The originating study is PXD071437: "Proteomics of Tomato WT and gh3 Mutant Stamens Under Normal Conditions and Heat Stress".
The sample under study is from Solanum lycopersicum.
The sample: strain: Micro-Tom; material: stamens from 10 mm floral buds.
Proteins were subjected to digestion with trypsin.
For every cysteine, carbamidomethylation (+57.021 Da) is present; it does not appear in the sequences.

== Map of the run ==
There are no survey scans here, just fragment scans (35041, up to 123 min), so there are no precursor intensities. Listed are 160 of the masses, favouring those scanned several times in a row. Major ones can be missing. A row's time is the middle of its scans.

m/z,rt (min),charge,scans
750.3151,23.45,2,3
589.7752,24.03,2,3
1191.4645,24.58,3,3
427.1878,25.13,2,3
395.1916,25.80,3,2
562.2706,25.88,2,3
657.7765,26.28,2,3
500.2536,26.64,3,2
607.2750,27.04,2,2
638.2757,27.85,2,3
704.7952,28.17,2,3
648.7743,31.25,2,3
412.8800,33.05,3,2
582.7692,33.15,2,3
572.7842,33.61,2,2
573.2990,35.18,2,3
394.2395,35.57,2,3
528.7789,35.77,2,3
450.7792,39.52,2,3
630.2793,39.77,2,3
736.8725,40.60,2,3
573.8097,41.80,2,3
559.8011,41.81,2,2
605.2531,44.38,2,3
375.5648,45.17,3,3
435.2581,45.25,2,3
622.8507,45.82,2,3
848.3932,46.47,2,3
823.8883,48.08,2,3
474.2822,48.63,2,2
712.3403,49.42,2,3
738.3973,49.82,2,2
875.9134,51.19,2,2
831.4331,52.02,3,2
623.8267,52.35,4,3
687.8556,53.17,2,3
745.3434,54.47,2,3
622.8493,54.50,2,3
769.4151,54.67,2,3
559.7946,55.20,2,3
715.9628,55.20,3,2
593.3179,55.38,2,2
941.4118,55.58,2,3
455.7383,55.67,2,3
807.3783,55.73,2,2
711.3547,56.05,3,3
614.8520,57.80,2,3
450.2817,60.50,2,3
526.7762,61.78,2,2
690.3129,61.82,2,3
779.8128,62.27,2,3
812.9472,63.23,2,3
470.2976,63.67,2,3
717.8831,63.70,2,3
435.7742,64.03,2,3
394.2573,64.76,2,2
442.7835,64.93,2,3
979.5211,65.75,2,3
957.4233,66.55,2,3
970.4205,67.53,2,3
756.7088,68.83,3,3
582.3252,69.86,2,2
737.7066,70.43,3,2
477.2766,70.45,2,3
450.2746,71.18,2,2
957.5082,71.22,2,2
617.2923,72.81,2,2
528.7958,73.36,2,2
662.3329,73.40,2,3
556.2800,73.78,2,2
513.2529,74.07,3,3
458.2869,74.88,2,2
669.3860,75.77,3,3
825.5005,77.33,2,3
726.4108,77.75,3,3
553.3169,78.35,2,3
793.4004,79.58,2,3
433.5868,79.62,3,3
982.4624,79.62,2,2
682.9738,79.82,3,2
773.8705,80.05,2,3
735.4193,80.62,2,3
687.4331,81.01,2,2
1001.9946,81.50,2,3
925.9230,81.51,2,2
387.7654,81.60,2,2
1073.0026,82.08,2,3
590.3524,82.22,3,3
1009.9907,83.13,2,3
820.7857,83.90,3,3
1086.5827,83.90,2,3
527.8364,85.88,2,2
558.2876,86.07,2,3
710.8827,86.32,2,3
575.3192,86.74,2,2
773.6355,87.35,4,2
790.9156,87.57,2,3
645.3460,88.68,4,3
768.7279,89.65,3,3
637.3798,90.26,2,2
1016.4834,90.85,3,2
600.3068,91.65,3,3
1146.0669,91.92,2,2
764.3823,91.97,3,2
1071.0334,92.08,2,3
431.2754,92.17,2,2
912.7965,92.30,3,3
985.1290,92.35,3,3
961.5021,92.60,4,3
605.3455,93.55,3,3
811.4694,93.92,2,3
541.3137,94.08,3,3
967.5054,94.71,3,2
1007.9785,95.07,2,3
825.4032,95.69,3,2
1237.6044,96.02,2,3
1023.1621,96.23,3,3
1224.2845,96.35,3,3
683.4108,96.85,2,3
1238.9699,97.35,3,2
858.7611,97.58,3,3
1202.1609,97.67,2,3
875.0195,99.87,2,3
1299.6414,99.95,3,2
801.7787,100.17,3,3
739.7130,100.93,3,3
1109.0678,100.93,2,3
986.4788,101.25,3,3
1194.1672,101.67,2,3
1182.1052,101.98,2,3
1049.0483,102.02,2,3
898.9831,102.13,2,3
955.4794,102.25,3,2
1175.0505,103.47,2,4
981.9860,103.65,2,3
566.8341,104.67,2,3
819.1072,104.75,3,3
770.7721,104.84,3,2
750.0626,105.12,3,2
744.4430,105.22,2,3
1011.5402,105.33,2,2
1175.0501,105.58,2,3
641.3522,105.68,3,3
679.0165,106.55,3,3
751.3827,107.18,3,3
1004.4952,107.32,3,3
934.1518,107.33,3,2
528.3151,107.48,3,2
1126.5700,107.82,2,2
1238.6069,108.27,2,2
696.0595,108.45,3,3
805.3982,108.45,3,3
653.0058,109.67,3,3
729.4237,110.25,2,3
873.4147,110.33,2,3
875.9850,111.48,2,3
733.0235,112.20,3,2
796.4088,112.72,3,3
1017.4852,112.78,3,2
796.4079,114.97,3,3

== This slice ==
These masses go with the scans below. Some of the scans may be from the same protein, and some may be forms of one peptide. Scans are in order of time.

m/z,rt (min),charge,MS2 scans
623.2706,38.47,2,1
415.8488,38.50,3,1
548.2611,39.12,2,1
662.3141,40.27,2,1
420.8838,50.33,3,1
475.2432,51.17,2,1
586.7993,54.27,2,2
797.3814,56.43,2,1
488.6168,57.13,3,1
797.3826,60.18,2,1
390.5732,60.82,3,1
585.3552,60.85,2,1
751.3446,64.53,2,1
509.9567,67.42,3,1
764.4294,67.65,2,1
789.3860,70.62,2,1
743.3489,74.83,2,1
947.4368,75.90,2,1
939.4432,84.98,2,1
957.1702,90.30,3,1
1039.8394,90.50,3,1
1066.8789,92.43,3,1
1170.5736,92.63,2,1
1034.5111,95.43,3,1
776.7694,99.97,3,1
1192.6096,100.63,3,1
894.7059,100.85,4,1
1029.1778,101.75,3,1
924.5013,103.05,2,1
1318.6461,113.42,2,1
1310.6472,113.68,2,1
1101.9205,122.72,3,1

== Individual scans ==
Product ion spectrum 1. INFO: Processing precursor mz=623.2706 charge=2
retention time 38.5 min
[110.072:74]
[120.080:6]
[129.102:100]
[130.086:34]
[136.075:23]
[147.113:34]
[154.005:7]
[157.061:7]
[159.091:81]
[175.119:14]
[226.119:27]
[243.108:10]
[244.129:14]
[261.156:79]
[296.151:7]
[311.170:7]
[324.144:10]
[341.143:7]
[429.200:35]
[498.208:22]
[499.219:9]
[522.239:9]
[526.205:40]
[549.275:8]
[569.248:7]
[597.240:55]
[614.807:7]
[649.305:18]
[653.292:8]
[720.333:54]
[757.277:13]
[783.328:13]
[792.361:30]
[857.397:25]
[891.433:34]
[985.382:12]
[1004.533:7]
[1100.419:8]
Peak labels: 147.113 y1 +K; 261.156 y2 +N; 649.305 y5 +CLD; 720.333 y6 +A; 857.397 y7 +H; 429.200 y7++; 522.239 y8++ +W; 526.205 b4; 597.240 b5 +A; 757.277 b6 +C; 985.382 b8 +LD; 129.102 y1-H2O; 130.086 y1-NH3; 244.129 y2-NH3; 498.208 a4; 569.248 a5; 296.151 int(WH-CO); 324.144 int(WH); 110.072 imm(H); 159.091 imm(W)
Sequence: SDWHACLDNK
Estimated probability: 99%
Other contenders: none close

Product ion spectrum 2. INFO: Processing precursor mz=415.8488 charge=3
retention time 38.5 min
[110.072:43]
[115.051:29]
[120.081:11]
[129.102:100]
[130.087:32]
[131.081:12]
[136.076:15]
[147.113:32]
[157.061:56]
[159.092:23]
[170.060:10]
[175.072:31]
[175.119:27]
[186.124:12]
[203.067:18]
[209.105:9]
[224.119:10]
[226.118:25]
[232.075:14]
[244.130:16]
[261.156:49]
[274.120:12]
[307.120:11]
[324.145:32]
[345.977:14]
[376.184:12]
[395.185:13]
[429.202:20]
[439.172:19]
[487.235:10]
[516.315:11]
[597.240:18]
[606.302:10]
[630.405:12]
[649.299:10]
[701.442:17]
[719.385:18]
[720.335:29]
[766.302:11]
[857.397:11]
Same neutral mass as scan 1, in a different charge state and at about the same time. Recurring here: scan 1's b5, y1, y2, y5, y6, y7 and y7++.
Peak labels: 147.113 y1 +K; 261.156 y2 +N; 131.081 y2++; 376.184 y3 +D; 649.299 y5 +CL; 720.335 y6 +A; 857.397 y7 +H; 429.202 y7++; 203.067 b2 +SD; 597.240 b5 +WHA; 129.102 y1-H2O; 130.087 y1-NH3; 244.130 y2-NH3; 175.072 a2; 209.105 int(HA); 232.075 int(AC); 324.145 int(WH); 395.185 int(WHA); 439.172 int(DWH); 110.072 imm(H); 159.092 imm(W)
Sequence: SDWHACLDNK
Estimated probability: 99%
Other contenders: none close

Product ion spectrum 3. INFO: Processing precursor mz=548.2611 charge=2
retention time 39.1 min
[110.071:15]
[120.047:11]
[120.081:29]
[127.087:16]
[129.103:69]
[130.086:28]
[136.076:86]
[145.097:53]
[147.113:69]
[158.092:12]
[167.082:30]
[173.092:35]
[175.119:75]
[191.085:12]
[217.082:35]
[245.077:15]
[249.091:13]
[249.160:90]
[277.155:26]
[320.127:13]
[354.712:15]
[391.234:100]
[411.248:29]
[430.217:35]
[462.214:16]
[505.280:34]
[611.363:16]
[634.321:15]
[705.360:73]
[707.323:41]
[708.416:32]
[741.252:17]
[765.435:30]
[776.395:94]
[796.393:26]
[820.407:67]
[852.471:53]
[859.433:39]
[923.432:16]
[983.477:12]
Peak labels: 147.113 y1 +K; 391.234 y3 +PF; 505.280 y4 +N; 634.321 y5 +E; 705.360 y6 +A; 776.395 y7 +A; 923.432 y8 +M(+15.99); 173.092 b2 +AT; 320.127 b3 +M(+15.99); 129.103 y1-H2O; 130.086 y1-NH3; 277.155 y2-NH3; 859.433 y8-CH4SO; 145.097 a2; 249.091 int(TM(+15.99)); 120.081 imm(F)
Sequence: ATM(+15.99)AAENPFK
Estimated probability: 99%
Other contenders: none close

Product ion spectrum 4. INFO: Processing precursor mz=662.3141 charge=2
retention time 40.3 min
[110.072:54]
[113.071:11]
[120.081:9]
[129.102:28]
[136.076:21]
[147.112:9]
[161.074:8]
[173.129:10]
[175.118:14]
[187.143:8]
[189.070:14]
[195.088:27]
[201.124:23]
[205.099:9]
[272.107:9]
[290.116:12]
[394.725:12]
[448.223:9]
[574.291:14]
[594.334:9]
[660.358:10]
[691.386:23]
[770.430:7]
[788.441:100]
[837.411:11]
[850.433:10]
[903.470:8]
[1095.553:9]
Peak labels: 147.112 y1 +K; 594.334 y6; 691.386 y7 +P; 788.441 y8 +P; 394.725 y8++; 903.470 y9 +D; 189.070 b2 +GM; 290.116 b3 +T; 129.102 y1-H2O; 272.107 b3-H2O; 161.074 a2; 195.088 int(HG); 110.072 imm(H)
Sequence: GMTMDPPGPHGVK
Estimated probability: 99%
Other contenders: none close

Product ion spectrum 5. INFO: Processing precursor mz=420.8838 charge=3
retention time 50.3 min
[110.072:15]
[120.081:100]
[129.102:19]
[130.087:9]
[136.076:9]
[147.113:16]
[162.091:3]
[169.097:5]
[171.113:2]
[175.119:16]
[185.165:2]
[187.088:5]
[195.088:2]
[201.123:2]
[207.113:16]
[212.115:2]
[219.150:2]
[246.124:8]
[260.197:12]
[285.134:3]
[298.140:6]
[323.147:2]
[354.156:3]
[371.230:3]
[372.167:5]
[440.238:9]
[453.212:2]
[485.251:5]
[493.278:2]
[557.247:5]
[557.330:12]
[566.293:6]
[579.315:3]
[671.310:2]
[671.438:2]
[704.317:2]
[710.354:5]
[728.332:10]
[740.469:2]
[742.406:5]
Peak labels: 147.113 y1 +K; 260.197 y2 +L; 557.330 y5 +PAE; 742.406 y7 +GQ; 440.238 y8++ +H; 704.317 b6; 129.102 y1-H2O; 130.087 y1-NH3; 371.230 y3-H2O; 207.113 a2; 169.097 int(PA); 195.088 int(HG); 285.134 int(FH); 298.140 int(PAE); 323.147 int(HGQ); 354.156 int(SFH-H2O); 372.167 int(SFH); 110.072 imm(H); 120.081 imm(F)
Sequence: FSFHGQPAELK
Estimated probability: 99%
Other contenders: none close

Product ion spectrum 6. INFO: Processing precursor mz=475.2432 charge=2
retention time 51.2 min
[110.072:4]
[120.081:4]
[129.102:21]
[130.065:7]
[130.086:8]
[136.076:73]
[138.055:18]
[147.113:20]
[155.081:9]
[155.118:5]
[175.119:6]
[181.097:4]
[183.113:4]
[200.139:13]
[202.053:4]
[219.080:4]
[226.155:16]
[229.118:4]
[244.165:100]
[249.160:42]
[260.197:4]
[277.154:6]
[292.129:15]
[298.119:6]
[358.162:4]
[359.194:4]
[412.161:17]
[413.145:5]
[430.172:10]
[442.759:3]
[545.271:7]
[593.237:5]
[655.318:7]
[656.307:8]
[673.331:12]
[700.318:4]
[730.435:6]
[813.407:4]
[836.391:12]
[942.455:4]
Peak labels: 147.113 y1 +K; 244.165 y2 +P; 359.194 y3 +D; 545.271 y4 +W; 673.331 y5 +Q; 836.391 y6 +Y; 277.154 b2 +LY; 129.102 y1-H2O; 130.086 y1-NH3; 226.155 y2-H2O; 655.318 y5-H2O; 656.307 y5-NH3; 249.160 a2; 292.129 int(YQ); 430.172 int(QWD); 593.237 int(YQWD); 136.076 imm(Y)
Sequence: LYQWDPK
Estimated probability: 99%
Other contenders: none close

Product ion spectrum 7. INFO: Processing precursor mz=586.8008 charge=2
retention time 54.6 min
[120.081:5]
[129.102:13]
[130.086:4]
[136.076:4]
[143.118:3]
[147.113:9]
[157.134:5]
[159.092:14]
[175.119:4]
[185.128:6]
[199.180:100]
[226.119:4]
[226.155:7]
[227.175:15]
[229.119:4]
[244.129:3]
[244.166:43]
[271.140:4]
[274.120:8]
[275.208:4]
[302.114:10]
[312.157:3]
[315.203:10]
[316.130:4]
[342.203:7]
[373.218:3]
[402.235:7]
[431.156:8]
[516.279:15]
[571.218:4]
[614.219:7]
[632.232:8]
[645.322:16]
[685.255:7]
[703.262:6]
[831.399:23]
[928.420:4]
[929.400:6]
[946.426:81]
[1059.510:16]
Peak labels: 147.113 y1 +K; 244.166 y2 +P; 315.203 y3 +A; 402.235 y4 +S; 516.279 y5 +N; 645.322 y6 +E; 831.399 y7 +W; 946.426 y8 +D; 1059.510 y9 +I; 227.175 b2 +II; 342.203 b3 +D; 129.102 y1-H2O; 130.086 y1-NH3; 226.155 y2-H2O; 928.420 y8-H2O; 929.400 y8-NH3; 199.180 a2; 229.119 int(ID); 274.120 int(DW-CO); 302.114 int(DW); 316.130 int(WE); 431.156 int(DWE); 159.092 imm(W)
Sequence: IIDWENSAPK
Estimated probability: 99%
Other contenders: none close

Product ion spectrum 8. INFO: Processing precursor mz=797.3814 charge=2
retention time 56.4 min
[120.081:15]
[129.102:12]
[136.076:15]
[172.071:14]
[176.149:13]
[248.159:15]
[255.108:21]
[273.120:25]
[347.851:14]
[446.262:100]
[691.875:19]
Peak labels: 248.159 y2 +TK; 446.262 y4 +PT; 172.071 b2 +GN; 273.120 b3 +T; 129.102 y1-H2O; 255.108 b3-H2O
Sequence: GNTM(+15.99)WNELSVPTTK
Estimated probability: 90%
Other contenders: none close

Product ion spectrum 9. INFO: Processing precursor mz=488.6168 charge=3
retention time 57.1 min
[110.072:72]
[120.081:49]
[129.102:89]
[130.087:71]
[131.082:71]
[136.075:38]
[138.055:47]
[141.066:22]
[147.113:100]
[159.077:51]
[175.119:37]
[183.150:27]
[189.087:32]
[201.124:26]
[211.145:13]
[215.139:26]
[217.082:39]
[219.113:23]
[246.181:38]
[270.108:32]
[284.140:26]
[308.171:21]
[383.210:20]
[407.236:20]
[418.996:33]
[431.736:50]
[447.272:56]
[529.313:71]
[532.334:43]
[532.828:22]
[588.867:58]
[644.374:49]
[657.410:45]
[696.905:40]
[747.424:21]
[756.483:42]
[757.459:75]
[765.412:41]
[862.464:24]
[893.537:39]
Peak labels: 147.113 y1 +K; 246.181 y2 +V; 529.313 y4 +PW; 657.410 y5 +K; 756.483 y6 +V; 893.537 y7 +H; 447.272 y7++; 588.867 y10++ +LGL; 696.905 y12++ +SE; 159.077 b2 +AS; 129.102 y1-H2O; 130.087 y1-NH3; 141.066 b2-H2O; 270.108 b3-H2O; 131.082 a2; 189.087 int(SE-CO); 217.082 int(SE); 284.140 int(PW); 308.171 int(GLH); 383.210 int(PWV); 110.072 imm(H)
Sequence: ASELGLHVKPWVK
Estimated probability: 99%
Other contenders: none close

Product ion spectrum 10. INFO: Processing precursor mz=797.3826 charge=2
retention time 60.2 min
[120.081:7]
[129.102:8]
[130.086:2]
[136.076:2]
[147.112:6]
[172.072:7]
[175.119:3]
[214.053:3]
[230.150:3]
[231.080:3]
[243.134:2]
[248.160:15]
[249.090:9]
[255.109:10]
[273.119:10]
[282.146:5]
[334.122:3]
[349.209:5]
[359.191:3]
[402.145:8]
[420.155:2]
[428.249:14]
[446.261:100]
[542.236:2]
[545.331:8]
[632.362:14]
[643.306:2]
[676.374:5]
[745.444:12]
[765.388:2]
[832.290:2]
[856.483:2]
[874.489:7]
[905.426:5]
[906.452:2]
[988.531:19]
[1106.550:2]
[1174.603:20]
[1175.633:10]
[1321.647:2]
Same precursor as scan 8, but 4 min later. The peaks in common include that scan's b2, b3, y2 and y4.
Peak labels: 147.112 y1 +K; 248.160 y2 +T; 349.209 y3 +T; 446.261 y4 +P; 545.331 y5 +V; 632.362 y6 +S; 745.444 y7 +L; 874.489 y8 +E; 988.531 y9 +N; 1174.603 y10 +W; 1321.647 y11 +M(+15.99); 172.072 b2 +GN; 273.119 b3 +T; 420.155 b4 +M(+15.99); 129.102 y1-H2O; 130.086 y1-NH3; 230.150 y2-H2O; 428.249 y4-H2O; 856.483 y8-H2O; 255.109 b3-H2O; 402.145 b4-H2O; 542.236 b5-CH4SO; 832.290 b7-NH3; 765.388 p-CH4SO++; 231.080 int(TM(+15.99)-H2O); 243.134 int(EL); 249.090 int(TM(+15.99)); 334.122 int(M(+15.99)W)
Sequence: GNTM(+15.99)WNELSVPTTK
Estimated probability: 99%
Other contenders: none close

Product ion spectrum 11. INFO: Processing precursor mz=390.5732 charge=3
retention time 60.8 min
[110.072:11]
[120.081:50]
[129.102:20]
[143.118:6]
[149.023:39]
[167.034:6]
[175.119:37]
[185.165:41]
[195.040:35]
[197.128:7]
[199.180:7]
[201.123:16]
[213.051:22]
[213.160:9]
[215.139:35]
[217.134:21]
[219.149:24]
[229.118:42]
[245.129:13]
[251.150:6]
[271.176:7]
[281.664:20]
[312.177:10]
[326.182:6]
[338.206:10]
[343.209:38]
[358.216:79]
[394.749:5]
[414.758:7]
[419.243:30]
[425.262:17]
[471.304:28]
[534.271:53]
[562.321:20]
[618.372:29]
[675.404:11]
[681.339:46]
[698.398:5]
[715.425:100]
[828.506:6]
Peak labels: 175.119 y1 +R; 343.209 y3 +PA; 471.304 y4 +K; 618.372 y5 +F; 715.425 y6 +P; 358.216 y6++; 828.506 y7 +I; 414.758 y7++; 213.160 b2 +LV; 326.182 y3-NH3; 698.398 y6-NH3; 185.165 a2; 201.123 int(VE-CO); 217.134 int(PF-CO); 229.118 int(VE); 245.129 int(PF); 120.081 imm(F)
Sequence: LVEIPFKPAR
Estimated probability: 99%
Other contenders: none close

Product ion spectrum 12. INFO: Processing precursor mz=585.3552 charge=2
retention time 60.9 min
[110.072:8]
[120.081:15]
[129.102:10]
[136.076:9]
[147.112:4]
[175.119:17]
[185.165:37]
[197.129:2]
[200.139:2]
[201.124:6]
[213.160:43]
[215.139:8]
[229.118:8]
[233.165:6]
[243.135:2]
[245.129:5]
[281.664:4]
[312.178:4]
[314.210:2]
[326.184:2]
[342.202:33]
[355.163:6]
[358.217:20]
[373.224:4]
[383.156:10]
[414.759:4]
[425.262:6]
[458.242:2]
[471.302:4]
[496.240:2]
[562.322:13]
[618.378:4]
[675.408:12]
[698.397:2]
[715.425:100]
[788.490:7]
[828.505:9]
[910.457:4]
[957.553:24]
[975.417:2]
The same neutral mass as scan 11, in a different charge state and at about the same time. Recurring here: that scan's b2, y1, y4, y5, y6, y6++, y7 and y7++.
Peak labels: 175.119 y1 +R; 471.302 y4 +KPA; 618.378 y5 +F; 715.425 y6 +P; 358.217 y6++; 828.505 y7 +I; 414.759 y7++; 957.553 y8 +E; 213.160 b2 +LV; 342.202 b3 +E; 326.184 y3-NH3; 698.397 y6-NH3; 185.165 a2; 314.210 a3; 201.124 int(VE-CO); 215.139 int(EI-CO); 229.118 int(VE); 243.135 int(EI); 245.129 int(PF); 373.224 int(PFK); 120.081 imm(F)
Sequence: LVEIPFKPAR
Estimated probability: 99%
Other contenders: none close

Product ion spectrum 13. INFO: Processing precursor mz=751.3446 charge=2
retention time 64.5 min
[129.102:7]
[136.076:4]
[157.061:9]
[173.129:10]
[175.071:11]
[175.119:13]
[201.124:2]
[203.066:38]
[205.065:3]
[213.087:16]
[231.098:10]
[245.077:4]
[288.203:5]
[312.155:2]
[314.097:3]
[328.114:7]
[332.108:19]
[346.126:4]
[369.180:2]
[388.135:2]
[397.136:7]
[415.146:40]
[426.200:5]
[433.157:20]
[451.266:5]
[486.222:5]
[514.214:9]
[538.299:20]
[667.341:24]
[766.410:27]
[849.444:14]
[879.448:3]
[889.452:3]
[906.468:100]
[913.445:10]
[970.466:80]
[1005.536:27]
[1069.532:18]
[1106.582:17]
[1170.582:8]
Peak labels: 175.119 y1 +R; 288.203 y2 +L; 451.266 y3 +Y; 538.299 y4 +S; 667.341 y5 +E; 766.410 y6 +V; 913.445 y7 +M(+15.99); 970.466 y8 +G; 1069.532 y9 +V; 1170.582 y10 +T; 203.066 b2 +SD; 332.108 b3 +E; 433.157 b4 +T; 849.444 y7-CH4SO; 906.468 y8-CH4SO; 1005.536 y9-CH4SO; 1106.582 y10-CH4SO; 314.097 b3-H2O; 415.146 b4-H2O; 514.214 b5-H2O; 175.071 a2; 173.129 int(TV-CO); 201.124 int(TV); 205.065 int(GM(+15.99)); 213.087 int(ET-H2O); 231.098 int(ET); 245.077 int(DE); 328.114 int(DET-H2O); 346.126 int(DET); 136.076 imm(Y)
Sequence: SDETVGM(+15.99)VESYLR
Estimated probability: 99%
Other contenders: none close

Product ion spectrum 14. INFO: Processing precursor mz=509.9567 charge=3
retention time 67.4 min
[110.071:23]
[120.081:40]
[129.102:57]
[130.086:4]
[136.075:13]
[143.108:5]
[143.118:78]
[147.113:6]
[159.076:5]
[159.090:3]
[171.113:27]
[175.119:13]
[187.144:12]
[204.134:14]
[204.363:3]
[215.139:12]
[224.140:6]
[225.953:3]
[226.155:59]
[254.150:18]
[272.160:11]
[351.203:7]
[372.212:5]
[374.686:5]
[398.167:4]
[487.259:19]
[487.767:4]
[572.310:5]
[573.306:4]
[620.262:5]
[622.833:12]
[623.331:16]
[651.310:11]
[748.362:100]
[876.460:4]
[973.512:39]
Peak labels: 147.113 y1 +K; 204.134 y2 +G; 351.203 y3 +F; 651.310 y7; 748.362 y8 +P; 374.686 y8++; 876.460 y9 +K; 973.512 y10 +P; 487.259 y10++; 572.310 y12++ +GL; 622.833 y13++ +T; 171.113 b2 +GI; 129.102 y1-H2O; 130.086 y1-NH3; 143.118 a2; 159.076 int(TG); 187.144 int(LT-CO); 215.139 int(LT); 226.155 int(PK); 254.150 int(LTG-H2O); 272.160 int(LTG); 398.167 int(PGGGE); 120.081 imm(F); 623.331 y13++ 13C
Sequence: GILTGLPKPGGGEFGK
Estimated probability: 99%
Other contenders: none close

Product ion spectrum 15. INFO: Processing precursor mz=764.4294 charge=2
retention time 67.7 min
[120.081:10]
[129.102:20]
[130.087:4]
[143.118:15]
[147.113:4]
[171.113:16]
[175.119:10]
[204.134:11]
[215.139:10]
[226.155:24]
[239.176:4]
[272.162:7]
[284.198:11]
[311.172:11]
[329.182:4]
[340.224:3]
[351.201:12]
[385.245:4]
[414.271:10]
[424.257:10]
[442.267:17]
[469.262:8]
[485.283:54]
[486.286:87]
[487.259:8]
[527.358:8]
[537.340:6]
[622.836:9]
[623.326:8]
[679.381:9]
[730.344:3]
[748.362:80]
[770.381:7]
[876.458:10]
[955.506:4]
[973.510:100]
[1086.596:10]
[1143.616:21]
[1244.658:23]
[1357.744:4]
Same neutral mass as scan 14, in a different charge state and at about the same time. Recurring here: scan 14's y1, y2, y3, y8, y9, y10, y10++ and y13++.
Peak labels: 147.113 y1 +K; 204.134 y2 +G; 351.201 y3 +F; 748.362 y8; 876.458 y9 +K; 973.510 y10 +P; 487.259 y10++; 1086.596 y11 +L; 1143.616 y12 +G; 1244.658 y13 +T; 622.836 y13++; 1357.744 y14 +L; 679.381 y14++; 171.113 b2 +GI; 284.198 b3 +L; 385.245 b4 +T; 442.267 b5 +G; 129.102 y1-H2O; 130.087 y1-NH3; 955.506 y10-H2O; 424.257 b5-H2O; 537.340 b6-H2O; 143.118 a2; 414.271 a5; 215.139 int(LT); 226.155 int(PK); 272.162 int(LTG); 120.081 imm(F)
Sequence: GILTGLPKPGGGEFGK
Estimated probability: 99%
Other contenders: none close

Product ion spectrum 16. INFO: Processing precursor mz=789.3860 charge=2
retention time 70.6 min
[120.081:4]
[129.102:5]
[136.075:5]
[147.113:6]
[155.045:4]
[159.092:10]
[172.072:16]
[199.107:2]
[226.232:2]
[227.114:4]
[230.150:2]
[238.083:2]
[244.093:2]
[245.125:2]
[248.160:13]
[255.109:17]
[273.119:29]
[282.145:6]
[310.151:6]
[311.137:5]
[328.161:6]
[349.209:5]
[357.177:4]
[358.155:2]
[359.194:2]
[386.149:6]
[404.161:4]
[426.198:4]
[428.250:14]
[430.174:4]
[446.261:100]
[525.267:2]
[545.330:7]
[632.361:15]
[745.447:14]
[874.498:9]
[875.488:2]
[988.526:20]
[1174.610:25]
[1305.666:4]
Compared with scan 8, the neutral mass is about 15.99 Da lighter. Recurring here: that scan's b2, b3, y2 and y4.
Peak labels: 147.113 y1 +K; 248.160 y2 +T; 349.209 y3 +T; 446.261 y4 +P; 545.330 y5 +V; 632.361 y6 +S; 745.447 y7 +L; 988.526 y9 +NE; 1174.610 y10 +W; 172.072 b2 +GN; 273.119 b3 +T; 404.161 b4 +M; 129.102 y1-H2O; 230.150 y2-H2O; 428.250 y4-H2O; 155.045 b2-NH3; 255.109 b3-H2O; 386.149 b4-H2O; 245.125 a3; 199.107 int(PT); 244.093 int(NE); 357.177 int(NEL); 430.174 int(WNE); 159.092 imm(W)
Sequence: GNTMWNELSVPTTK
Estimated probability: 99%
Other contenders: none close

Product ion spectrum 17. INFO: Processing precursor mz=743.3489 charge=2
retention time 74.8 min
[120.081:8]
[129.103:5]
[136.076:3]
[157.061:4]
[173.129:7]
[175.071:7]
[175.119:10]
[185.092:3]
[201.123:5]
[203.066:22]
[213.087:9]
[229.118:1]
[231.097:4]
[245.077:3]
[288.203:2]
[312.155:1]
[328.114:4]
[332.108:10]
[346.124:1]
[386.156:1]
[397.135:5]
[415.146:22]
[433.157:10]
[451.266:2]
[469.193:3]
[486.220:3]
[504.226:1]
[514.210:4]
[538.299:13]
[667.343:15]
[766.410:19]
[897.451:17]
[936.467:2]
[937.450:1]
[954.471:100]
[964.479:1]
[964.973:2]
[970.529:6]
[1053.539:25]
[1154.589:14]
Relative to scan 13, this peptide measures about 15.99 Da lighter. Shared peaks include that scan's b3, b4, y1, y2, y3, y4, y5 and y6. Moved by the same mass: that scan's y7 to 897.451, y8 to 954.471, y9 to 1053.539, y10 to 1154.589.
Peak labels: 175.119 y1 +R; 288.203 y2 +L; 451.266 y3 +Y; 538.299 y4 +S; 667.343 y5 +E; 766.410 y6 +V; 897.451 y7 +M; 954.471 y8 +G; 1053.539 y9 +V; 1154.589 y10 +T; 203.066 b2 +SD; 332.108 b3 +E; 433.157 b4 +T; 936.467 y8-H2O; 937.450 y8-NH3; 415.146 b4-H2O; 514.210 b5-H2O; 175.071 a2; 173.129 int(TV-CO); 201.123 int(TV); 213.087 int(ET-H2O); 229.118 int(VE); 231.097 int(ET); 245.077 int(DE); 328.114 int(DET-H2O); 346.124 int(DET); 136.076 imm(Y)
Sequence: SDETVGMVESYLR
Estimated probability: 99%
Other contenders: none close

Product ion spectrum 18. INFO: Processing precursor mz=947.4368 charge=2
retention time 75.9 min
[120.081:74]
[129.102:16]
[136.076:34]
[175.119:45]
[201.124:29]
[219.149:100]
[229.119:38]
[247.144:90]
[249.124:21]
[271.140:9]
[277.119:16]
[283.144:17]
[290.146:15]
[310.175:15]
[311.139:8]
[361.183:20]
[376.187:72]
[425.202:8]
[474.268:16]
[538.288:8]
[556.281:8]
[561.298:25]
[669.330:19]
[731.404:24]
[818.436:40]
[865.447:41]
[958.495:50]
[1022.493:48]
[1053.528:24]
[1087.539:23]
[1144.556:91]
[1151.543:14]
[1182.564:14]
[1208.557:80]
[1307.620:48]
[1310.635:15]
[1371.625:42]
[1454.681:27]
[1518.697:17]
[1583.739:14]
Peak labels: 175.119 y1 +R; 290.146 y2 +D; 361.183 y3 +A; 474.268 y4 +L; 561.298 y5 +S; 731.404 y7 +GL; 818.436 y8 +S; 1022.493 y10 +GM(+15.99); 1151.543 y11 +E; 1208.557 y12 +G; 1371.625 y13 +Y; 1518.697 y14 +F; 247.144 b2 +FV; 376.187 b3 +E; 958.495 y10-CH4SO; 1087.539 y11-CH4SO; 1144.556 y12-CH4SO; 1307.620 y13-CH4SO; 1454.681 y14-CH4SO; 1583.739 y15-CH4SO; 219.149 a2; 201.124 int(LS); 249.124 int(EF-CO); 277.119 int(EF); 283.144 int(FY-CO); 311.139 int(FY); 120.081 imm(F); 136.076 imm(Y)
Sequence: FVEFYGEGM(+15.99)SGLSLADR
Estimated probability: 99%
Other contenders: none close
Likely interfering peptide: DLIGNAQESTPVMLDYK/2 at m/z 947.47, with 229.119 b2; 310.175 y2; 425.202 y3; 538.288 y4; 669.330 y5; 865.447 y7; 1053.528 y9; 1182.564 y10; 1310.635 y11

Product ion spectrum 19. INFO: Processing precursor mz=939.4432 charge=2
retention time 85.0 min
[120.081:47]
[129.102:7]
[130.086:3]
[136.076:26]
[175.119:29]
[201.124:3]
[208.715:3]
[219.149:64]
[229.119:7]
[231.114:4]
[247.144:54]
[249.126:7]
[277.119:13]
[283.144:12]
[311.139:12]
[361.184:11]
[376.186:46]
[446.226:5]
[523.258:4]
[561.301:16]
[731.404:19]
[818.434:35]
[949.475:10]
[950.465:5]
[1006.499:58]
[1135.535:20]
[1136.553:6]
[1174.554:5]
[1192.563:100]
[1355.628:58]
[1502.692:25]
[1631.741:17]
Against scan 18, the neutral mass is about 15.99 Da lighter. The peaks in common include scan 18's b2, b3, y1, y3, y5, y7 and y8. Shifted by that mass: scan 18's y10 to 1006.499, y11 to 1135.535, y12 to 1192.563, y13 to 1355.628, y14 to 1502.692.
Peak labels: 175.119 y1 +R; 361.184 y3 +AD; 561.301 y5 +SL; 731.404 y7 +GL; 818.434 y8 +S; 949.475 y9 +M; 1006.499 y10 +G; 1135.535 y11 +E; 1192.563 y12 +G; 1355.628 y13 +Y; 1502.692 y14 +F; 1631.741 y15 +E; 247.144 b2 +FV; 376.186 b3 +E; 523.258 b4 +F; 1174.554 y12-H2O; 219.149 a2; 201.124 int(LS); 229.119 int(VE); 249.126 int(EF-CO); 277.119 int(EF); 283.144 int(FY-CO); 311.139 int(FY); 120.081 imm(F); 136.076 imm(Y)
Sequence: FVEFYGEGMSGLSLADR
Estimated probability: 99%
Other contenders: none close

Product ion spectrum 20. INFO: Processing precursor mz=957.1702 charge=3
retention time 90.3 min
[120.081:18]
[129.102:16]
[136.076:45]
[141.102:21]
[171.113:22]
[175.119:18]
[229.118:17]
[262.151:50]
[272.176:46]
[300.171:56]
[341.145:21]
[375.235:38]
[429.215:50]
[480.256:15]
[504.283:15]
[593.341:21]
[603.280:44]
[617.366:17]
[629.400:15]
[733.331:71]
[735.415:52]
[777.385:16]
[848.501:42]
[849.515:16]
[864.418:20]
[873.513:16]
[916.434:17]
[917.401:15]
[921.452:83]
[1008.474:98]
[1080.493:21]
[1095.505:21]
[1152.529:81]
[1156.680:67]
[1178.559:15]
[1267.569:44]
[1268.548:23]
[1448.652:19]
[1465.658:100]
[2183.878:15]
Peak labels: 629.400 y7; 873.513 y9 +ML; 1156.680 y12 +PSV; 480.256 b5; 593.341 b6 +I; 735.415 b8 +AA; 848.501 b9 +I; 129.102 y1-H2O
Sequence: HGSVVIAAITSCTNTSNPSVMLGAALVAK
Estimated probability: 90%
Other contenders: none close

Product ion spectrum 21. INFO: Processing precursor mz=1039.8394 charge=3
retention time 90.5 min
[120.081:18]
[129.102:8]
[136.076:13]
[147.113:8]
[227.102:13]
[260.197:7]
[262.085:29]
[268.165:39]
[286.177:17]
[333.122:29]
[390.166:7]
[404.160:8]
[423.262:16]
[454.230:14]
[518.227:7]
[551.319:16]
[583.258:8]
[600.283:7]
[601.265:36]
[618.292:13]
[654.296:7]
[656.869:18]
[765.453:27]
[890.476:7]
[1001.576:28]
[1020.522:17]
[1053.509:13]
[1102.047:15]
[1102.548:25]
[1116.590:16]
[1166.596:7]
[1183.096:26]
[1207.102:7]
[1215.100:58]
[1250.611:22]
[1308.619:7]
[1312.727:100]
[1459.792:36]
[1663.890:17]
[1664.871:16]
Peak labels: 147.113 y1 +K; 260.197 y2 +L; 423.262 y3 +Y; 551.319 y4 +Q; 765.453 y6 +TL; 1001.576 y8 +HV; 1116.590 y9 +D; 1312.727 y11 +PV; 656.869 y11++; 1459.792 y12 +F; 1663.890 y14 +GF; 1020.522 y18++; 1102.047 y19++ +Y; 1215.100 y21++ +PE; 1250.611 y22++ +A; 286.177 b3 +ATI; 618.292 b6 +ANM(+15.99); 129.102 y1-H2O; 1183.096 y21-CH4SO++; 268.165 b3-H2O; 454.230 b5-NH3; 600.283 b6-H2O; 601.265 b6-NH3; 227.102 int(PE); 262.085 int(NM(+15.99)); 333.122 int(ANM(+15.99)); 390.166 int(PEY); 404.160 int(ANM(+15.99)A); 518.227 int(PEYGA); 120.081 imm(F); 136.076 imm(Y); 1102.548 y19++ 13C
Sequence: ATIANM(+15.99)APEYGATM(+15.99)GFFPVDHVTLQYLK
Estimated probability: 99%
Other contenders: none close

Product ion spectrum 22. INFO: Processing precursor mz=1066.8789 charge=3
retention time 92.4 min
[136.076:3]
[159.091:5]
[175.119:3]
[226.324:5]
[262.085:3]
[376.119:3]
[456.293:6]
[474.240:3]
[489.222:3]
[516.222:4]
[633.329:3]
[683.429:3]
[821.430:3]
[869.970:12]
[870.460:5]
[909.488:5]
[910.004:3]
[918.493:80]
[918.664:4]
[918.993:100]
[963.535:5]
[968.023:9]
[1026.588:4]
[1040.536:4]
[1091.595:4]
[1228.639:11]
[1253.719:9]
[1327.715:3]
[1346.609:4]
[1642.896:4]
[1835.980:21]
Peak labels: 175.119 y1 +R; 963.535 y8; 1091.595 y9 +Q; 1228.639 y10 +H; 1327.715 y11 +V; 821.430 y15++; 869.970 y16++ +P; 1835.980 y17 +P; 918.493 y17++; 968.023 y18++ +V; 516.222 b5; 909.488 y17-H2O++; 1346.609 b12-NH3; 262.085 int(NM(+15.99)); 474.240 int(NM(+15.99)LV); 136.076 imm(Y); 159.091 imm(W); 918.993 y17++ 13C
Sequence: WGSNAFQNM(+15.99)LVVPPGSGIVHQVNLEYLGR
Estimated probability: 90%
Other contenders: none close

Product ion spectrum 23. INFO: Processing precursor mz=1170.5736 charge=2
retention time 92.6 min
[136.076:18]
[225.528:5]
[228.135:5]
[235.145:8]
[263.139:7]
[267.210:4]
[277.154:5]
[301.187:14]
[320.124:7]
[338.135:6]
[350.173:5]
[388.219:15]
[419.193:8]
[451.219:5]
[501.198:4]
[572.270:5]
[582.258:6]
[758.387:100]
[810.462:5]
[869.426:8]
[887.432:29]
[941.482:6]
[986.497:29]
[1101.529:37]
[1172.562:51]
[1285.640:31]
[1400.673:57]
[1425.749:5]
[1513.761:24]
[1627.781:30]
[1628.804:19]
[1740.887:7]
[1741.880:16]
Peak labels: 301.187 y3 +GPK; 388.219 y4 +S; 758.387 y7 +PCL; 887.432 y8 +E; 986.497 y9 +V; 1101.529 y10 +D; 1172.562 y11 +A; 1285.640 y12 +L; 1400.673 y13 +D; 1513.761 y14 +L; 1740.887 y16 +LN; 263.139 b2 +VY; 350.173 b3 +S; 869.426 y8-H2O; 419.193 b4-H2O; 582.258 b5-H2O; 235.145 a2; 228.135 int(LN); 277.154 int(YL); 320.124 int(YSS-H2O); 338.135 int(YSS); 451.219 int(SSYL); 501.198 int(YSSY); 136.076 imm(Y)
Sequence: VYSSYLNLDLADVEPCLSGPK
Estimated probability: 99%
Other contenders: none close

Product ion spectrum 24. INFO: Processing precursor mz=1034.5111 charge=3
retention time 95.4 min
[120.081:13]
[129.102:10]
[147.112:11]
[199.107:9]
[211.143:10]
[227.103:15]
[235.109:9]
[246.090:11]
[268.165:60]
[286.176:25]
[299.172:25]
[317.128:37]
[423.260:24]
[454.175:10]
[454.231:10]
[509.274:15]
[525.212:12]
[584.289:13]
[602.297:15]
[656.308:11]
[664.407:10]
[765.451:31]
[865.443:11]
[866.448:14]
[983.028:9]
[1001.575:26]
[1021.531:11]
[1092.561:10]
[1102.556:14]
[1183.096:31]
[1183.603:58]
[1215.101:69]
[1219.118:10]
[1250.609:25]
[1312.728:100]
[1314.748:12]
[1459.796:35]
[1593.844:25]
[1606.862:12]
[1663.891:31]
Relative to scan 21, this peptide measures about 15.98 Da lighter. The peaks in common include that scan's y3, y6, y8, y11, y12, y14, y21++ and y22++. Moved by the same mass: scan 21's b6 to 602.297.
Peak labels: 147.112 y1 +K; 423.260 y3 +YL; 664.407 y5 +LQ; 765.451 y6 +T; 1001.575 y8 +HV; 1312.728 y11 +PVD; 1459.796 y12 +F; 1606.862 y13 +F; 1663.891 y14 +G; 1215.101 y21++; 1250.609 y22++ +A; 286.176 b3 +ATI; 602.297 b6 +ANM; 129.102 y1-H2O; 1183.096 y21-CH4SO++; 268.165 b3-H2O; 454.231 b5-NH3; 584.289 b6-H2O; 656.308 b7-NH3; 199.107 int(PE-CO); 227.103 int(PE); 246.090 int(NM); 299.172 int(IAN); 317.128 int(ANM); 120.081 imm(F); 1183.603 y21-CH4SO++ 13C
Sequence: ATIANMAPEYGATM(+15.99)GFFPVDHVTLQYLK
Estimated probability: 90%
Other contenders: none close

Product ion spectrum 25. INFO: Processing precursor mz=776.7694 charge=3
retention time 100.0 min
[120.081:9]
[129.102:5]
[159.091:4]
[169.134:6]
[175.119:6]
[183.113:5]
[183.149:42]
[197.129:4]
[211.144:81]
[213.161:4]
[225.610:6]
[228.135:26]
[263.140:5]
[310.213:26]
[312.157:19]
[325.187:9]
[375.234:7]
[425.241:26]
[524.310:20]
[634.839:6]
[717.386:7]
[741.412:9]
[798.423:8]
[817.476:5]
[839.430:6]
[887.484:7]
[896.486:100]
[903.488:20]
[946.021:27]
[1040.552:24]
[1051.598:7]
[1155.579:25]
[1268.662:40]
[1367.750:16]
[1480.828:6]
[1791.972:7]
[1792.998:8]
Peak labels: 175.119 y1 +R; 375.234 y3 +VT; 717.386 y6 +QVD; 903.488 y8 +SV; 1040.552 y9 +H; 1155.579 y10 +D; 1268.662 y11 +I; 634.839 y11++; 1367.750 y12 +V; 1480.828 y13 +L; 798.423 y14++ +D; 1791.972 y16 +PV; 896.486 y16++; 946.021 y17++ +V; 228.135 b2 +IN; 325.187 b3 +P; 887.484 y16-H2O++; 169.134 int(VP-CO); 183.149 int(PL-CO); 197.129 int(VP); 211.144 int(PL); 213.161 int(LV); 310.213 int(PLV); 312.157 int(PVD); 425.241 int(PVDL); 524.310 int(PVDLV)
Sequence: INPLVPVDLVIDHSVQVDVTR
Estimated probability: 99%
Other contenders: none close

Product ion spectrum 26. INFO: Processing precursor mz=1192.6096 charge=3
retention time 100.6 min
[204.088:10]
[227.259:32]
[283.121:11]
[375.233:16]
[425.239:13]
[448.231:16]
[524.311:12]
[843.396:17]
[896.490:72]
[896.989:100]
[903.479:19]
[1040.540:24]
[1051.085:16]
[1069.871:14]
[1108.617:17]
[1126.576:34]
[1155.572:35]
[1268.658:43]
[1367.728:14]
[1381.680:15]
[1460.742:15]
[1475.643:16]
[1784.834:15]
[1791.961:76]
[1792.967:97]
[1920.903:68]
Relative to scan 25, the neutral mass is about 1247.52 Da heavier. Recurring here: scan 25's y3, y8, y9, y10, y11, y12, y16 and y16++. Moved by the same mass: scan 25's b2 to 1475.643 (b14 here).
Peak labels: 375.233 y3 +VTR; 903.479 y8; 1040.540 y9 +H; 1155.572 y10 +D; 1268.658 y11 +I; 1367.728 y12 +V; 1791.961 y16; 896.490 y16++; 1051.085 y19++ +PLV; 1475.643 b14; 843.396 b16++ +PL; 1784.834 b17 +V; 425.239 int(PVDL); 524.311 int(PVDLV); 896.989 y16++ 13C; 1792.967 y16 13C
Sequence: DAMNNLGSDSDKINPLVPVDLVIDHSVQVDVTR
Estimated probability: 90%
Other contenders: none close

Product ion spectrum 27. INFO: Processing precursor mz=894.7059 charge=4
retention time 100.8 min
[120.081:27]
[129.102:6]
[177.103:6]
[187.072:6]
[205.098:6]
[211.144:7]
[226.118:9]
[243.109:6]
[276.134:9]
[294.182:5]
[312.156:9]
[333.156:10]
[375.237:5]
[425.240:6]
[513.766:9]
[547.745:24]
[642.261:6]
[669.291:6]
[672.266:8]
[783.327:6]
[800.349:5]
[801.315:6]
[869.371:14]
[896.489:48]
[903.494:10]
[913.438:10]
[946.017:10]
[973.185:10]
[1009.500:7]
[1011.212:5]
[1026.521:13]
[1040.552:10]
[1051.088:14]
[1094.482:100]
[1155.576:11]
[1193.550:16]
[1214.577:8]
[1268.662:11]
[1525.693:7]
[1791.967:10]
Same neutral mass as scan 26, at another charge and at about the same time. Recurring here: scan 26's y3, y8, y9, y10, y11, y16, y16++ and y19++.
Peak labels: 375.237 y3 +VTR; 903.494 y8; 1040.552 y9 +H; 1155.576 y10 +D; 1268.662 y11 +I; 1791.967 y16; 896.489 y16++; 946.017 y17++ +V; 1051.088 y19++ +PL; 973.185 y27+++; 187.072 b2 +DA; 642.261 b6-NH3; 312.156 int(PVD); 425.240 int(PVDL)
Sequence: DAMNNLGSDSDKINPLVPVDLVIDHSVQVDVTR
Estimated probability: 90%
Other contenders: none close
Likely interfering peptide: NQGDINASLLMGFQVPQAEMDEFK/3 at m/z 894.75, with 243.109 b2; 294.182 y2; 669.291 y5; 869.371 y7; 913.438 b9; 1026.521 b10; 1094.482 y9; 1193.550 y10

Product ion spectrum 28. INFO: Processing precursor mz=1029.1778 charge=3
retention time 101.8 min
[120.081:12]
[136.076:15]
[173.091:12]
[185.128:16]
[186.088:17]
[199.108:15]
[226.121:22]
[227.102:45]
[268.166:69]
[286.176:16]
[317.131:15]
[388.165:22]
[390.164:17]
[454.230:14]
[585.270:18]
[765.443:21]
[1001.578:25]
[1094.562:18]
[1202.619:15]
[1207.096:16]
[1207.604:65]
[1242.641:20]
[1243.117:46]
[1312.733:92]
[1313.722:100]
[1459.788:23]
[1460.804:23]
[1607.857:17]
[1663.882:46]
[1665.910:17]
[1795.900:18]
Relative to scan 24, this peptide measures about 16.00 Da lighter. The peaks in common include that scan's b3, y6, y8, y11, y12 and y14. Moved by the same mass, divided by the ion's charge: scan 24's y21++ to 1207.096.
Peak labels: 765.443 y6; 1001.578 y8 +HV; 1312.733 y11 +PVD; 1459.788 y12 +F; 1663.882 y14 +GF; 1207.096 y21++; 173.091 b2 +AT; 286.176 b3 +I; 268.166 b3-H2O; 454.230 b5-NH3; 585.270 b6-NH3; 185.128 int(IA); 186.088 int(AN); 199.108 int(PE-CO); 227.102 int(PE); 388.165 int(ANMA); 390.164 int(PEY); 120.081 imm(F); 136.076 imm(Y)
Sequence: ATIANMAPEYGATMGFFPVDHVTLQYLK
Estimated probability: 90%
Other contenders: none close

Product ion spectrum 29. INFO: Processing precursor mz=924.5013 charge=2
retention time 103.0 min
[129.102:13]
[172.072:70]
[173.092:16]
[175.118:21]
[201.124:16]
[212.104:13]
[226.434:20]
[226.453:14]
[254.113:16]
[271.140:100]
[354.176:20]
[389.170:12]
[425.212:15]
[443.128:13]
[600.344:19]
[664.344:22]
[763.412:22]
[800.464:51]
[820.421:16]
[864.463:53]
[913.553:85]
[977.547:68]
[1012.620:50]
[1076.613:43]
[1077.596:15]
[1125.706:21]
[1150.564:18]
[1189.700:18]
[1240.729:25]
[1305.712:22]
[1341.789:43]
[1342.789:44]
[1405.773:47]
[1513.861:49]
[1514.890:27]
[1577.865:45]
Peak labels: 175.118 y1 +R; 664.344 y5; 763.412 y6 +V; 864.463 y7 +T; 977.547 y8 +L; 1076.613 y9 +V; 1189.700 y10 +L; 1405.773 y12 +TD; 1577.865 y14 +TA; 172.072 b2 +NG; 271.140 b3 +V; 600.344 y5-CH4SO; 800.464 y7-CH4SO; 913.553 y8-CH4SO; 1012.620 y9-CH4SO; 1125.706 y10-CH4SO; 1240.729 y11-CH4SO; 1513.861 y14-CH4SO; 254.113 b3-NH3; 354.176 b4-H2O; 425.212 b5-H2O; 173.092 int(TA); 201.124 int(VT); 389.170 int(TATD)
Sequence: NGVTATDLVLTVTQM(+15.99)LR
Estimated probability: 99%
Other contenders: none close

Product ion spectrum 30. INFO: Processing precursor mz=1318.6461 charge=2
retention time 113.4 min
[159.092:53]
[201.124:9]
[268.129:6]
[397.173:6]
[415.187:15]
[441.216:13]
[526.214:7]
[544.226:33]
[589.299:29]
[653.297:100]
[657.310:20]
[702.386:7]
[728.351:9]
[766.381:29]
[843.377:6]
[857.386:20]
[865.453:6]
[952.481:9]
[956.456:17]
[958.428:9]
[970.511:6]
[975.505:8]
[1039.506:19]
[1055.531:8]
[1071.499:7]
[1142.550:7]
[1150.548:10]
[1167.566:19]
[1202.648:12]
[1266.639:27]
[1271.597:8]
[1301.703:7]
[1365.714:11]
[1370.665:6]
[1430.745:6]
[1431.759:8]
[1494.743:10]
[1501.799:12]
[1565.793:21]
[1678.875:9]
Peak labels: 441.216 y3 +M(+15.99)FK; 653.297 y5 +PD; 766.381 y6 +L; 865.453 y7 +V; 952.481 y8 +S; 1039.506 y9 +S; 1167.566 y10 +Q; 1266.639 y11 +V; 1365.714 y12 +V; 1494.743 y13 +E; 1565.793 y14 +A; 1678.875 y15 +I; 958.428 b8; 1071.499 b9 +I; 1142.550 b10 +A; 1271.597 b11 +E; 1370.665 b12 +V; 589.299 y5-CH4SO; 702.386 y6-CH4SO; 1150.548 y10-NH3; 1202.648 y11-CH4SO; 1501.799 y14-CH4SO; 201.124 a2; 544.226 int(PSTEE); 657.310 int(PSTEEI); 159.092 imm(W)
Sequence: DIWPSTEEIAEVVQSSVLPDM(+15.99)FK
Estimated probability: 99%
Other contenders: none close

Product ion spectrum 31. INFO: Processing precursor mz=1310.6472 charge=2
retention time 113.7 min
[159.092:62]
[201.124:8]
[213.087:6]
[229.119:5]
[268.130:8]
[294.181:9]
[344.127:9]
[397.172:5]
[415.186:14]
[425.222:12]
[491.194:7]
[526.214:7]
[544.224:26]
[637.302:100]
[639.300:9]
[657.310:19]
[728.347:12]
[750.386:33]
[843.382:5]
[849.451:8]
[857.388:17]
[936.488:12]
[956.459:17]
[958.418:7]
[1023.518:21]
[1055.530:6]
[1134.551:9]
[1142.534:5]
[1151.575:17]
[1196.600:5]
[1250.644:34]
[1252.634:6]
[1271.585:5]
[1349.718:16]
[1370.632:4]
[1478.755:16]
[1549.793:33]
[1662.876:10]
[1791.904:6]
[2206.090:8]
Relative to scan 30, this peptide measures about 16.00 Da lighter. Shared peaks include scan 30's b8, b10 and b11. Shifted by that mass: that scan's y3 to 425.222, y5 to 637.302, y6 to 750.386, y7 to 849.451, y8 to 936.488.
Peak labels: 294.181 y2 +FK; 425.222 y3 +M; 637.302 y5 +PD; 750.386 y6 +L; 849.451 y7 +V; 936.488 y8 +S; 1023.518 y9 +S; 1151.575 y10 +Q; 1250.644 y11 +V; 1349.718 y12 +V; 1478.755 y13 +E; 1549.793 y14 +A; 1662.876 y15 +I; 1791.904 y16 +E; 2206.090 y20; 1196.600 y21++ +W; 229.119 b2 +DI; 958.418 b8; 1142.534 b10 +IA; 1271.585 b11 +E; 1370.632 b12 +V; 1134.551 y10-NH3; 201.124 a2; 213.087 int(PD); 344.127 int(PDM); 415.186 int(PSTE); 491.194 int(PDMF); 544.224 int(PSTEE); 657.310 int(PSTEEI); 159.092 imm(W)
Sequence: DIWPSTEEIAEVVQSSVLPDMFK
Estimated probability: 99%
Other contenders: none close

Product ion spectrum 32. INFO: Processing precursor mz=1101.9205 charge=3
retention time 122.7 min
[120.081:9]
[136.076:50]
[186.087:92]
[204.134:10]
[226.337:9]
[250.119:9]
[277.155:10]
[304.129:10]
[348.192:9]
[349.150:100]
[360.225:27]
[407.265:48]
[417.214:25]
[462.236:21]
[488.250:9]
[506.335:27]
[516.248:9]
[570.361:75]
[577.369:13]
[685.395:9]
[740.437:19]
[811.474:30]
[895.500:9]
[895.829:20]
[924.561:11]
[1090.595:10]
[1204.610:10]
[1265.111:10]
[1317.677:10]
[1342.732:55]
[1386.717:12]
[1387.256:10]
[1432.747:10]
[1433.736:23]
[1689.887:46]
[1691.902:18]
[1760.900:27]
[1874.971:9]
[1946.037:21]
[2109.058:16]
Peak labels: 204.134 y2 +GK; 360.225 y4 +GV; 570.361 y6 +PI; 685.395 y7 +D; 1204.610 y11; 1432.747 y13 +DI; 1689.887 y16 +GTV; 1760.900 y17 +A; 1342.732 y26++; 186.087 b2 +AN; 349.150 b3 +Y; 462.236 b4 +L; 516.248 b5-NH3; 277.155 int(YL); 348.192 int(YLA); 407.265 int(PPLV); 506.335 int(PPLVV); 577.369 int(PPLVVA); 120.081 imm(F); 136.076 imm(Y)
Sequence: ANYLASPPLVVAYALAGTVDIDFEKDPIGVGK
Estimated probability: 80%
Other contenders: ANYLASPPLVVAYALAGTVDIDFDKEPIGVGK (10%)
The fragments do not clearly separate these candidates.

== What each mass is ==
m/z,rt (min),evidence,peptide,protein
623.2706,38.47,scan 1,SDWHACLDNK,Aconitate hydratase (A0A3Q7HBK4)
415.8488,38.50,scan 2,SDWHACLDNK,Aconitate hydratase (A0A3Q7HBK4)
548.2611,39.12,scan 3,ATM(+15.99)AAENPFK,Aconitate hydratase (A0A3Q7HBK4)
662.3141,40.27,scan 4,GMTMDPPGPHGVK,Aconitate hydratase (A0A3Q7HBK4)
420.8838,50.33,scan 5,FSFHGQPAELK,Aconitate hydratase (A0A3Q7HBK4)
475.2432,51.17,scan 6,LYQWDPK,Aconitate hydratase (A0A3Q7HBK4)
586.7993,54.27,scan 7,IIDWENSAPK,Aconitate hydratase (A0A3Q7HBK4)
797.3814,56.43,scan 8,GNTM(+15.99)WNELSVPTTK,Aconitate hydratase (A0A3Q7HBK4)
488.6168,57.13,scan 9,ASELGLHVKPWVK,Aconitate hydratase (A0A3Q7HBK4)
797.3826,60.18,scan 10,GNTM(+15.99)WNELSVPTTK,Aconitate hydratase (A0A3Q7HBK4)
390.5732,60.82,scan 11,LVEIPFKPAR,Aconitate hydratase (A0A3Q7HBK4)
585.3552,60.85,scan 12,LVEIPFKPAR,Aconitate hydratase (A0A3Q7HBK4)
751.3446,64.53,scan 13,SDETVGM(+15.99)VESYLR,Aconitate hydratase (A0A3Q7HBK4)
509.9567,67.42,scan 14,GILTGLPKPGGGEFGK,Aconitate hydratase (A0A3Q7HBK4)
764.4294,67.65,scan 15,GILTGLPKPGGGEFGK,Aconitate hydratase (A0A3Q7HBK4)
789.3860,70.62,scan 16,GNTMWNELSVPTTK,Aconitate hydratase (A0A3Q7HBK4)
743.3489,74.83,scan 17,SDETVGMVESYLR,Aconitate hydratase (A0A3Q7HBK4)
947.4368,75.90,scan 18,FVEFYGEGM(+15.99)SGLSLADR,Aconitate hydratase (A0A3Q7HBK4)
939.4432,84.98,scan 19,FVEFYGEGMSGLSLADR,Aconitate hydratase (A0A3Q7HBK4)
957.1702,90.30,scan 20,HGSVVIAAITSCTNTSNPSVMLGAALVAK,Aconitate hydratase (A0A3Q7HBK4)
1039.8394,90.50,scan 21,ATIANM(+15.99)APEYGATM(+15.99)GFFPVDHVTLQYLK,Aconitate hydratase (A0A3Q7HBK4)
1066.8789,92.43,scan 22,WGSNAFQNM(+15.99)LVVPPGSGIVHQVNLEYLGR,Aconitate hydratase (A0A3Q7HBK4)
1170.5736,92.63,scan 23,VYSSYLNLDLADVEPCLSGPK,Aconitate hydratase (A0A3Q7HBK4)
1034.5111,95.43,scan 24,ATIANMAPEYGATM(+15.99)GFFPVDHVTLQYLK,Aconitate hydratase (A0A3Q7HBK4)
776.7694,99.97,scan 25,INPLVPVDLVIDHSVQVDVTR,Aconitate hydratase (A0A3Q7HBK4)
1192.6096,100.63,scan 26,DAMNNLGSDSDKINPLVPVDLVIDHSVQVDVTR,Aconitate hydratase (A0A3Q7HBK4)
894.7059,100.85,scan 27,DAMNNLGSDSDKINPLVPVDLVIDHSVQVDVTR,Aconitate hydratase (A0A3Q7HBK4)
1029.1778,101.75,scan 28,ATIANMAPEYGATMGFFPVDHVTLQYLK,Aconitate hydratase (A0A3Q7HBK4)
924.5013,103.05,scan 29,NGVTATDLVLTVTQM(+15.99)LR,Aconitate hydratase (A0A3Q7HBK4)
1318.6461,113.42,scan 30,DIWPSTEEIAEVVQSSVLPDM(+15.99)FK,Aconitate hydratase (A0A3Q7HBK4)
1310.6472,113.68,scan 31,DIWPSTEEIAEVVQSSVLPDMFK,Aconitate hydratase (A0A3Q7HBK4)
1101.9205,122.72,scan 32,ANYLASPPLVVAYALAGTVDIDFEKDPIGVGK (uncertain),"Aconitate hydratase (A0A3Q7HBK4), if the peptide is right"

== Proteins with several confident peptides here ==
- Scans 1, 2, 3, 4, 5, 6, 7, 8, 9, 10, 11, 12, 13, 14, 15, 16, 17, 18, 19, 20, 21, 22, 23, 24, 25, 26, 27, 28, 29, 30 and 31: 20 peptides of Aconitate hydratase (LOC101254008, A0A3Q7HBK4). These scans cover residues 96-121, 164-183, 203-235, 260-288, 354-370, 378-422, 427-439, 455-475, 488-497, 516-555, 557-569, 689-711, 720-740 and 752-764 of its 995 residues. Scan 32 may belong here too.